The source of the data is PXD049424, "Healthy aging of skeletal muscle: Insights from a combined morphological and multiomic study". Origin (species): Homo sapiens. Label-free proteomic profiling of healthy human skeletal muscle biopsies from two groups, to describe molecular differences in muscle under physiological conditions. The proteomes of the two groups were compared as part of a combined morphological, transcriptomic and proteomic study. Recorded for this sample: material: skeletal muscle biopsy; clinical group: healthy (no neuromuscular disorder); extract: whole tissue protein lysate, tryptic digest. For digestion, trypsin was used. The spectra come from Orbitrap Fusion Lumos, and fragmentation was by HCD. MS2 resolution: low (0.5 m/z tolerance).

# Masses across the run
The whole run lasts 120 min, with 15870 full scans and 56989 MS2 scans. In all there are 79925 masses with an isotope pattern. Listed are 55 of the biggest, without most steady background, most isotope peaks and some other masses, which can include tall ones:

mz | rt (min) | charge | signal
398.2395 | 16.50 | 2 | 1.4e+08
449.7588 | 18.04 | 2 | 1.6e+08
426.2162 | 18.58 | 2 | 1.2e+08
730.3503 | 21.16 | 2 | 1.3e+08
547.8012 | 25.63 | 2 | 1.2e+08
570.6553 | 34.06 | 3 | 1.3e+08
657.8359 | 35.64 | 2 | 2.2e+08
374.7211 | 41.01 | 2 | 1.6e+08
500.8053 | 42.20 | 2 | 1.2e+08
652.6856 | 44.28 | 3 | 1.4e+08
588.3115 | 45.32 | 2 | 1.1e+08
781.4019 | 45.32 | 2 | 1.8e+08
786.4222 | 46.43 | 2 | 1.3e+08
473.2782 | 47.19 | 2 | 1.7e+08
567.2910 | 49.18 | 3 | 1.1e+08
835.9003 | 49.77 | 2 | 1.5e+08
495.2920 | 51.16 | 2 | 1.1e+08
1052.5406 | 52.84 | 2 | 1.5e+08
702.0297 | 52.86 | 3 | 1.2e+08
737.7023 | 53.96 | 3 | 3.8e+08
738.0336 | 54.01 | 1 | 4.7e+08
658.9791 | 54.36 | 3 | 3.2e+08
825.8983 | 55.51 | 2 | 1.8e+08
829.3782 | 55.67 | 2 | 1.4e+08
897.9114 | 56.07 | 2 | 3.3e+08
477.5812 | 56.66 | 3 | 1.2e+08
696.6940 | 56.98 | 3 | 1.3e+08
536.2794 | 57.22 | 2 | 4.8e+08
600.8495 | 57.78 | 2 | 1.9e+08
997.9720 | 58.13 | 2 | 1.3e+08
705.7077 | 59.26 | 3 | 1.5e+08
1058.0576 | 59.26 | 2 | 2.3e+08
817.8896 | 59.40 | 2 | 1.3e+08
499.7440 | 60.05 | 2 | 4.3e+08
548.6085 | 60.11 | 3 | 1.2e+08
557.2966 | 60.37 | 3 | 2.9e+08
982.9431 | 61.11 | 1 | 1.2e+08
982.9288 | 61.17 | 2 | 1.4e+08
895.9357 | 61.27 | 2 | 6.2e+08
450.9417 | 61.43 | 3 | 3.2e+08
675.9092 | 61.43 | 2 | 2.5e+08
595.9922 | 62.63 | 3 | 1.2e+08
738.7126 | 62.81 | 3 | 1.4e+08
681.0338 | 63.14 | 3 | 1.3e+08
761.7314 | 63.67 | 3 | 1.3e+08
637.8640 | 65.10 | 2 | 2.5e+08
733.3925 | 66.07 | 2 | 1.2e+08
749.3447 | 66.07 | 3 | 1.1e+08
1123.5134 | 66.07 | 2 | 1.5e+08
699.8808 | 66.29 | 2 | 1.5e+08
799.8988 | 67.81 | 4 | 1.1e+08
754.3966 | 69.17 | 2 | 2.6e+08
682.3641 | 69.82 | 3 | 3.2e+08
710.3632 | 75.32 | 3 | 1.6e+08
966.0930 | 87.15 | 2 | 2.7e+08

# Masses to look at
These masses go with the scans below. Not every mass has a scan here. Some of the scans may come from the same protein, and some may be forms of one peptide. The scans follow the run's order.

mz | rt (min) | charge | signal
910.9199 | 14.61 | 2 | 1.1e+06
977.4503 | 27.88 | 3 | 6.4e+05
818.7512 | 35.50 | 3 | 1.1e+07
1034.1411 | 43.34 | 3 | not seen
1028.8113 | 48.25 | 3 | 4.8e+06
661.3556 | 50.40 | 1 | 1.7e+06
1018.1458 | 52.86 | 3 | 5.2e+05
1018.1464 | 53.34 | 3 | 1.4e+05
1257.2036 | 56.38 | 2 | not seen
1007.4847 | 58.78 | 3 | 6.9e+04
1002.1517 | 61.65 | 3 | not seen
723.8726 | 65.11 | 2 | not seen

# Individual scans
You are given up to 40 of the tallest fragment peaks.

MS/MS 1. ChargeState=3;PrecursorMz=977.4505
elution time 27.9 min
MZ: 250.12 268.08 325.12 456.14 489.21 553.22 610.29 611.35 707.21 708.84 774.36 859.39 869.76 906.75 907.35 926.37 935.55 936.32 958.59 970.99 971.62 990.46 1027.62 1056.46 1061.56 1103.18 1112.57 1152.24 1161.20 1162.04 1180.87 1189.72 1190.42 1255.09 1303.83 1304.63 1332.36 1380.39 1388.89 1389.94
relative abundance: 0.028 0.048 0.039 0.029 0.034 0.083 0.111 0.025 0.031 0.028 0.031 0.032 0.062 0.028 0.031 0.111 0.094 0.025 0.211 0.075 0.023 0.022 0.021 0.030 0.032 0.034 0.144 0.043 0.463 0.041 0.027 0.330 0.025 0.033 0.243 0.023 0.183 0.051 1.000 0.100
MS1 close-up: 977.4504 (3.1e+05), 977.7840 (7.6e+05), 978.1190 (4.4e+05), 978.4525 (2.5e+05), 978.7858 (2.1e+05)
First choice: GPP[Oxidation]GPMGPP[Oxidation]GLAGPP[Oxidation]GESGREGAP[Oxidation]GAEGSP[Oxidation]GR [toss-up]
From: Collagen alpha-1(I) chain (COL1A1, P02452), if the peptide is right
Interpreted peaks:
ion	m/z
y5	489.21
y15(2+)	708.84
y19(2+)	906.75
y20(2+) +G	935.55
y21(2+) +A	970.99
y23(2+) +GL	1056.46
y25(2+) +PP[Oxidation]	1161.20
y25(3+)	774.36
y26(2+) +G	1189.72
y27(2+) +M	1255.09
y28(2+) +P	1303.83
y29(2+) +G	1332.36
y30(2+) +P[Oxidation]	1388.89
y31(3+) +P	958.59
b3 +GPP[Oxidation]	268.08
b4 +G	325.12
b6 +PM	553.22
b7 +G	610.29
b8 +P	707.21
b11 +P[Oxidation]GL	990.46
b12 +A	1061.56
b3-H2O	250.12
y30(3+) or y20-H2O(2+)	926.37
y24(2+) or b25-H2O(2+)	1112.57
b7 iso1	611.35

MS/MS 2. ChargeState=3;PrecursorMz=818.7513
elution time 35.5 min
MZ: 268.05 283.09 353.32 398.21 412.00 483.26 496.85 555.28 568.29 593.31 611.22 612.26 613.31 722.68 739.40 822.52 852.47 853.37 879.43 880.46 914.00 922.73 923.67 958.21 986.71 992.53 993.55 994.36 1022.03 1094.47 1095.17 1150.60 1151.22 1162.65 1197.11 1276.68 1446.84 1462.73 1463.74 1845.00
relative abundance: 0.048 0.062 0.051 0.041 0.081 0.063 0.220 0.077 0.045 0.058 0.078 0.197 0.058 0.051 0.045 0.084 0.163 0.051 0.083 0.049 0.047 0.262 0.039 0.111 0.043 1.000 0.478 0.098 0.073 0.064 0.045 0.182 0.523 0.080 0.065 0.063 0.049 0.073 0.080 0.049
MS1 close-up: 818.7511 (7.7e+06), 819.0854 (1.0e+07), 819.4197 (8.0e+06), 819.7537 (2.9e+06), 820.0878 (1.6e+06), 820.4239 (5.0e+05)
First choice: GPP[Oxidation]GSAGAPGKDGLNGLP[Oxidation]GPIGPP[Oxidation]GP[Oxidation]R [long shot] or GPP[Oxidation]GSAGAPGKDGLNGLP[Oxidation]GPIGP[Oxidation]P[Oxidation]GPR [long shot]
From: Collagen alpha-1(I) chain (COL1A1, P02452), if the peptide is right
Interpreted peaks for the first candidate:
ion	m/z
y5	555.28
y6 +G	612.26
y8 +PI	822.52
y9 +G	879.43
y10 +P[Oxidation]	992.53
y10(2+)	496.85
y12 +GL	1162.65
y13 +N	1276.68
y15 +GL	1446.84
y19(2+)	922.73
y20(2+) +A	958.21
y21(2+) +G	986.71
y22(2+) +A	1022.03
y25(2+) +P[Oxidation]GS	1150.60
b3 +GPP[Oxidation]	268.05
b6 +GSA	483.26
b8 +GA	611.22
b17	1462.73
b8-H2O	593.31
y8(2+) or b5	412.00
y6 iso1	613.31
y9 iso1	880.46
y10 iso1	993.55
b17 iso1	1463.74

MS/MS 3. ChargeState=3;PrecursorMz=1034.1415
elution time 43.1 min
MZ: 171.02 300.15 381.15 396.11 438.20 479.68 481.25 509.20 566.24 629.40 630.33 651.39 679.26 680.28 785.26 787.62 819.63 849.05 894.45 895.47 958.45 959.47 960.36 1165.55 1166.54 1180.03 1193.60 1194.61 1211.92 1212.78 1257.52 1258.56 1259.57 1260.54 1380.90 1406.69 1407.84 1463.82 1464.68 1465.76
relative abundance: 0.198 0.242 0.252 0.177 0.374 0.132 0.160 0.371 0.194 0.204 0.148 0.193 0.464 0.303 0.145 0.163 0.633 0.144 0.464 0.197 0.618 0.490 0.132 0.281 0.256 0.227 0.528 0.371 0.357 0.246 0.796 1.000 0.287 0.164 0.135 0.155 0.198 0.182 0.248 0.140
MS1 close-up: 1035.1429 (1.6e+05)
First choice: GLP[Oxidation]GPP[Oxidation]GAP[Oxidation]GPQGFQGPPGEP[Oxidation]GEP[Oxidation]GASGPM[Oxidation]GPR [long shot]
From: Collagen alpha-1(I) chain (COL1A1, P02452), if the peptide is right
Interpreted peaks:
ion	m/z
y10	958.45
y10(2+)	479.68
y13 +P[Oxidation]GE	1257.52
y13(2+)	629.40
y17(2+)	819.63
y25(2+)	1211.92
y29(2+)	1380.90
b2 +GL	171.02
b5 +P[Oxidation]GP	438.20
b8 +P[Oxidation]GA	679.26
b13(2+)	566.24
b15 +FQ	1406.69
b32(2+)	1463.82
b19-H2O(2+)	849.05
a8	651.39

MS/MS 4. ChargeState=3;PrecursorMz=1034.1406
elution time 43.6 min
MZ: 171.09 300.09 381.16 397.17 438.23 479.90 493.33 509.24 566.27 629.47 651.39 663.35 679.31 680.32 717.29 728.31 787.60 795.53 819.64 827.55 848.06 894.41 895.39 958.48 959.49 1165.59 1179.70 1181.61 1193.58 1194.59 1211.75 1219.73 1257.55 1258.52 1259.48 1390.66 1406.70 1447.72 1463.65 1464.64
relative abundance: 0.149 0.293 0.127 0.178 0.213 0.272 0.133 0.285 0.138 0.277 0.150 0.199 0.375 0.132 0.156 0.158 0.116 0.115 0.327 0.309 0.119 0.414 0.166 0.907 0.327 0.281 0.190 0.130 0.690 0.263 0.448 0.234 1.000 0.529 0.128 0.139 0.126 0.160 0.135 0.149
First choice: GLP[Oxidation]GPP[Oxidation]GAPGP[Oxidation]QGFQGPPGEP[Oxidation]GEP[Oxidation]GASGP[Oxidation]MGPR [long shot] or GLP[Oxidation]GPPGAP[Oxidation]GP[Oxidation]QGFQGPPGEP[Oxidation]GEP[Oxidation]GASGP[Oxidation]MGPR [long shot]
From: Collagen alpha-1(I) chain (COL1A1, P02452), if the peptide is right
Interpreted peaks for the first candidate:
ion	m/z
y7	717.29
y10 +P[Oxidation]GA	958.48
y10(2+)	479.90
y13 +P[Oxidation]GE	1257.55
y13(2+)	629.47
y17(2+)	819.64
y18(2+) +G	848.06
y25(2+)	1211.75
b2 +GL	171.09
b5 +P[Oxidation]GP	438.23
b8 +P[Oxidation]GA	679.31
b13(2+)	566.27
b15 +FQ	1406.70
b16 or b32(2+)	1463.65
b8 iso1	680.32
y10 iso1	959.49
y13 iso1	1258.52

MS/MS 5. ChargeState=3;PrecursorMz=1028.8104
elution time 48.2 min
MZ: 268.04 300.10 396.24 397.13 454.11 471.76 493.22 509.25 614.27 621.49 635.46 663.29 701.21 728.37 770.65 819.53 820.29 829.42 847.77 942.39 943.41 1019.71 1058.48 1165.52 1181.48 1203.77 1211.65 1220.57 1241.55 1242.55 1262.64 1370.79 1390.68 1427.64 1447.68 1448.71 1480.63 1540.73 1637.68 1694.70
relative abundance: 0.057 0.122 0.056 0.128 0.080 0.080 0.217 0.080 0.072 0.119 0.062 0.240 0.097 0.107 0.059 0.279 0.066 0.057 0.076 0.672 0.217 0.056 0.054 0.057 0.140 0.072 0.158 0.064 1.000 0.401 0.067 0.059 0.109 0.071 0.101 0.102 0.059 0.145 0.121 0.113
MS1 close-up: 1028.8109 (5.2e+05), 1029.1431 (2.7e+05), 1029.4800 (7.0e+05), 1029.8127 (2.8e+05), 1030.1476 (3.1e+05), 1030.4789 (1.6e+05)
First choice: GLPGPP[Oxidation]GAP[Oxidation]GPQGFQGPP[Oxidation]GEP[Oxidation]GEP[Oxidation]GASGPMGPR [long shot] or GLP[Oxidation]GPPGAP[Oxidation]GPQGFQGPP[Oxidation]GEP[Oxidation]GEP[Oxidation]GASGPMGPR [long shot]
From: Collagen alpha-1(I) chain (COL1A1, P02452), if the peptide is right
Interpreted peaks for the first candidate:
ion	m/z
y6	614.27
y7 +S	701.21
y10 +P[Oxidation]GA	942.39
y10(2+)	471.76
y13 +P[Oxidation]GE	1241.55
y13(2+)	621.49
y15 +GE	1427.64
y16 +P[Oxidation]	1540.73
y16(2+)	770.65
y17 +P	1637.68
y17(2+)	819.53
y18 +G	1694.70
y18(2+)	847.77
y25(2+)	1211.65
b3 +GLP	268.04
b8	663.29
b12	1058.48
b14 +GF	1262.64
b15 +Q	1390.68
b16 +G	1447.68
y31-H2O(2+)	1448.71
y10 iso1	943.41
y13 iso1	1242.55

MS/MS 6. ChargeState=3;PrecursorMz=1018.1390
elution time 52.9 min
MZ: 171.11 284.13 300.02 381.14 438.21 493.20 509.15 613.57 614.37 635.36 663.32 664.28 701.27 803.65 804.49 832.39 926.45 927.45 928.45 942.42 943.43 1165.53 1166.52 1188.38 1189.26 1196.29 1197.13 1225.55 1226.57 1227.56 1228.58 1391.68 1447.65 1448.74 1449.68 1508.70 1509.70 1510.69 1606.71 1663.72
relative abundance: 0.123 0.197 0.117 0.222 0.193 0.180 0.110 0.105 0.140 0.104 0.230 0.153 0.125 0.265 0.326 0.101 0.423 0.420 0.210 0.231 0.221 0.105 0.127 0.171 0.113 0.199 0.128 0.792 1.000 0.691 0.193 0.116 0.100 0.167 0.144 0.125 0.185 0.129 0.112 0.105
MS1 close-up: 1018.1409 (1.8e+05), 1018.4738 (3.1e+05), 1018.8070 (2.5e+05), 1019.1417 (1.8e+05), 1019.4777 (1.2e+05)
First choice: GLPGPP[Oxidation]GAP[Oxidation]GPQGFQGPPGEP[Oxidation]GEPGASGPMGPR [long shot] or GLP[Oxidation]GPP[Oxidation]GAPGPQGFQGPPGEP[Oxidation]GEPGASGPMGPR [long shot] or GLPGP[Oxidation]PGAP[Oxidation]GPQGFQGPPGEP[Oxidation]GEPGASGPMGPR [long shot]
From: Collagen alpha-1(I) chain (COL1A1, P02452), if the peptide is right
Interpreted peaks for the first candidate:
ion	m/z
y6	614.37
y7 +S	701.27
y10 +PGA	926.45
y13 +P[Oxidation]GE	1225.55
y13(2+)	613.57
y16 +PGE	1508.70
y17(2+) +P	803.65
b2 +GL	171.11
b8	663.32
b16	1447.65
a8	635.36

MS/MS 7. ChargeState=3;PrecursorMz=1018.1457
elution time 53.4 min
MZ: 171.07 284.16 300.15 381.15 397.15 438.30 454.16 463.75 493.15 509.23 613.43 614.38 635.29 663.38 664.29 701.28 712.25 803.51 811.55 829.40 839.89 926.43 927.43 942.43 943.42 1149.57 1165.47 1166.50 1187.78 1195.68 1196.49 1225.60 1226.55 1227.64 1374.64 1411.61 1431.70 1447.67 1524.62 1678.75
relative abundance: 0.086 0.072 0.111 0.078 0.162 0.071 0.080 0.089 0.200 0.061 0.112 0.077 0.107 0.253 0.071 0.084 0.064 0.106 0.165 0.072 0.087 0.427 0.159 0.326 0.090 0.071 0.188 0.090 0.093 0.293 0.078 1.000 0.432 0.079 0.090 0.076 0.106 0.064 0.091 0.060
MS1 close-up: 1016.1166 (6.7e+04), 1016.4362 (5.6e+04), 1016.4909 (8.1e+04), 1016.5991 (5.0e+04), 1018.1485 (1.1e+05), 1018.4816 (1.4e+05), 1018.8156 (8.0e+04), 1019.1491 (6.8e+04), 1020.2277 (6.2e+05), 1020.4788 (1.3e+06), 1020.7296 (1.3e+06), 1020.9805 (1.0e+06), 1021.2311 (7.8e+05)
First choice: GLP[Oxidation]GPPGAPGPQGFQGPP[Oxidation]GEPGEP[Oxidation]GASGPMGPR [long shot] or GLP[Oxidation]GPPGAPGPQGFQGP[Oxidation]PGEP[Oxidation]GEPGASGPMGPR [long shot]
From: Collagen alpha-1(I) chain (COL1A1, P02452), if the peptide is right
Interpreted peaks for the first candidate:
ion	m/z
y7	701.28
y9 +GA	829.40
y10 +P[Oxidation]	942.43
y13 +PGE	1225.60
y13(2+)	613.43
y15 +GE	1411.61
y16 +P[Oxidation]	1524.62
y17(2+) +P	811.55
y18 +G	1678.75
y18(2+)	839.89
y25(2+)	1195.68
b2 +GL	171.07
b3 +P[Oxidation]	284.16
b5 +GP	438.30
b8 +PGA	663.38
b15	1374.64
b16 +G	1431.70
a8	635.29
b8 iso1	664.29
y10 iso1	943.42
y13 iso1	1226.55

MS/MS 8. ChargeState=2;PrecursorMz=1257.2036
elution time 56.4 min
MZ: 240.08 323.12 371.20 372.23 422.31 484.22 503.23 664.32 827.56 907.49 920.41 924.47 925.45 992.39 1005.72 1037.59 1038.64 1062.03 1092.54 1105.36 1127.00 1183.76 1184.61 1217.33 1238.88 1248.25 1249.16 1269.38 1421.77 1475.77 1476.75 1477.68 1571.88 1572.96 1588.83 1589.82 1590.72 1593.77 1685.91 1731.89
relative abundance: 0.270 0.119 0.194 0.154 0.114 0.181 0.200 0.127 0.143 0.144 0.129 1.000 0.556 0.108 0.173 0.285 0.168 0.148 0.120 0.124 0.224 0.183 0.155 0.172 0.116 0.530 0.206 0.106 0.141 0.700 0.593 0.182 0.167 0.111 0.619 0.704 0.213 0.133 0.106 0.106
First choice: GTVIIIANHGDRIDIPPGAVLENK with an M+1 precursor [near certain]
From: UTP--glucose-1-phosphate uridylyltransferase (UGP2, Q16851)
Interpreted peaks:
ion	m/z
y4	503.23
y8	827.56
y9 +P	924.47
y10 +I	1037.59
y13 +RID	1421.77
y15 +GD	1593.77
b4	371.20
b5 +I	484.22
b14	1475.77
b15 +I	1588.83
b16 +P	1685.91
b18(2+) +PG	920.41
b20(2+) +AV	1005.72
b21(2+) +L	1062.03
b23(2+) +EN	1183.76
y9-NH3	907.49
b3-H2O	240.08
b15-NH3	1571.88
y9 iso1	925.45
y10 iso1	1038.64
b14 iso1	1476.75
b15-NH3 iso1	1572.96
b15 iso1	1589.82

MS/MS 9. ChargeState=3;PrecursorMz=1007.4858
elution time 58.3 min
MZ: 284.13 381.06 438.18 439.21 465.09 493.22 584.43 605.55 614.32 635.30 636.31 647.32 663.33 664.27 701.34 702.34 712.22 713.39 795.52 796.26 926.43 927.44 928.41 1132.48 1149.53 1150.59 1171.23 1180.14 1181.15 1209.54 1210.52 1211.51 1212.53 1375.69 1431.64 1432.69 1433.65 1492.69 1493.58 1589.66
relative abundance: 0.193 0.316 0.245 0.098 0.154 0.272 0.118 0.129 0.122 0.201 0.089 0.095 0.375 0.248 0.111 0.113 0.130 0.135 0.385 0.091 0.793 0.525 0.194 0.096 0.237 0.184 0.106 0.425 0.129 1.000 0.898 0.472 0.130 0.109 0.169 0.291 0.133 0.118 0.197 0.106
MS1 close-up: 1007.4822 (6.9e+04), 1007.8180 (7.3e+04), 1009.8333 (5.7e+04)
First choice: GLP[Oxidation]GPPGAPGPQGFQGPPGEPGEPGASGPMGPR [long shot] or GLPGPP[Oxidation]GAPGPQGFQGPPGEPGEPGASGPMGPR [long shot] or GLPGPPGAP[Oxidation]GPQGFQGPPGEPGEPGASGPMGPR [long shot]
From: Collagen alpha-1(I) chain (COL1A1, P02452), if the peptide is right
Interpreted peaks for the first candidate:
ion	m/z
y6	614.32
y7 +S	701.34
y10 +PGA	926.43
y13 +PGE	1209.54
y13(2+)	605.55
y16 +PGE	1492.69
y17 +P	1589.66
y17(2+)	795.52
b3 +GLP[Oxidation]	284.13
b5 +GP	438.18
b8 +PGA	663.33
b16	1431.64
a8	635.30
b5 iso1	439.21
y10 iso1	927.44
y13 iso1	1210.52

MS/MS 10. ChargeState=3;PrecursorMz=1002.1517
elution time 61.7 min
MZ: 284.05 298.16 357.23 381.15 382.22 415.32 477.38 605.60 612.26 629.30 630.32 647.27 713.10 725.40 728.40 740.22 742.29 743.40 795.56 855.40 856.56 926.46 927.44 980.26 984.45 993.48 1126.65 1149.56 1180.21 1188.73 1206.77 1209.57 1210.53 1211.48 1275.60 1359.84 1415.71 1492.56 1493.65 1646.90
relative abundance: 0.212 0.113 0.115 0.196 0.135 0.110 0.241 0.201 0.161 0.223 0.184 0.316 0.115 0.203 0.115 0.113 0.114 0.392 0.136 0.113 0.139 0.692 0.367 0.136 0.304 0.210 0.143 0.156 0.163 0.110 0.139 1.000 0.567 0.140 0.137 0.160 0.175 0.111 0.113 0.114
First choice: GLPGPPGAPGPQGFQGPPGEPGEPGASGPMGPR [toss-up]
From: Collagen alpha-1(I) chain (COL1A1, P02452), if the peptide is right
Interpreted peaks:
ion	m/z
y9(2+)	415.32
y10 +P	926.46
y13 +PGE	1209.57
y13(2+)	605.60
y16 +PGE	1492.56
y17(2+) +P	795.56
y18 +G	1646.90
b8	647.27
b8-H2O	629.30
b16 or b32(2+)	1415.71
y10 iso1	927.44
y13 iso1	1210.53
y16 iso1	1493.65

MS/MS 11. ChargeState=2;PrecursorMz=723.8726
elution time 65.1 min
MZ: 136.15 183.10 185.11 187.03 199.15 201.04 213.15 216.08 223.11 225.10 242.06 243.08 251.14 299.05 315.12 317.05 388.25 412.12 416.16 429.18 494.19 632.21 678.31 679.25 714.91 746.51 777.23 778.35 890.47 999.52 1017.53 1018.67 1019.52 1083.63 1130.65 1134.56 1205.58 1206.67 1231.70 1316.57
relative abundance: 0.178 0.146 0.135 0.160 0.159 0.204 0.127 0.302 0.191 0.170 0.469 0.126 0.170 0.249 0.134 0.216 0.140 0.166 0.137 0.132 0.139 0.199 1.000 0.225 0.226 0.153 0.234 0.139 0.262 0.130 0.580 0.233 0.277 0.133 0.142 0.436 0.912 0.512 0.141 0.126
First choice: IQADELVPC[Carbamidomethyl]FVR [near certain]
From: Nitric oxide synthase 1 (NOS1, P29475)
Interpreted peaks:
ion	m/z
y5	678.31
y7 +LV	890.47
y8 +E	1019.52
y9 +D	1134.56
y10 +A	1205.58
b2 +IQ	242.06
y11-NH3	1316.57
b2-NH3	225.10
precursor-H2O(2+)	714.91
y5 iso1	679.25
y10 iso1	1206.67

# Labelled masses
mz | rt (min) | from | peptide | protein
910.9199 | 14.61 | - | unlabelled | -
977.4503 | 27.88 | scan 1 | GPP[Oxidation]GPMGPP[Oxidation]GLAGPP[Oxidation]GESGREGAP[Oxidation]GAEGSP[Oxidation]GR (only a guess) | COL1A1, if the peptide is right
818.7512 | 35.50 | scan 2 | GPP[Oxidation]GSAGAPGKDGLNGLP[Oxidation]GPIGPP[Oxidation]GP[Oxidation]R (only a guess) | COL1A1, if the peptide is right
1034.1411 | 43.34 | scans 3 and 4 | GLP[Oxidation]GPP[Oxidation]GAP[Oxidation]GPQGFQGPPGEP[Oxidation]GEP[Oxidation]GASGPM[Oxidation]GPR (only a guess) | COL1A1, if the peptide is right
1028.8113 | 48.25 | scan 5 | GLPGPP[Oxidation]GAP[Oxidation]GPQGFQGPP[Oxidation]GEP[Oxidation]GEP[Oxidation]GASGPMGPR (only a guess) | COL1A1, if the peptide is right
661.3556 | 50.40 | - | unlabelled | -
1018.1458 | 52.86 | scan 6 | GLPGPP[Oxidation]GAP[Oxidation]GPQGFQGPPGEP[Oxidation]GEPGASGPMGPR (only a guess) | COL1A1, if the peptide is right
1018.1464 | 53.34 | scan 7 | GLP[Oxidation]GPPGAPGPQGFQGPP[Oxidation]GEPGEP[Oxidation]GASGPMGPR (only a guess) | COL1A1, if the peptide is right
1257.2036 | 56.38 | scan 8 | GTVIIIANHGDRIDIPPGAVLENK with an M+1 precursor | UGP2
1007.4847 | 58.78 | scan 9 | GLP[Oxidation]GPPGAPGPQGFQGPPGEPGEPGASGPMGPR (only a guess) | COL1A1, if the peptide is right
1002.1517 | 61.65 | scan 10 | GLPGPPGAPGPQGFQGPPGEPGEPGASGPMGPR (uncertain) | COL1A1, if the peptide is right
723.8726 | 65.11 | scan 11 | IQADELVPC[Carbamidomethyl]FVR | NOS1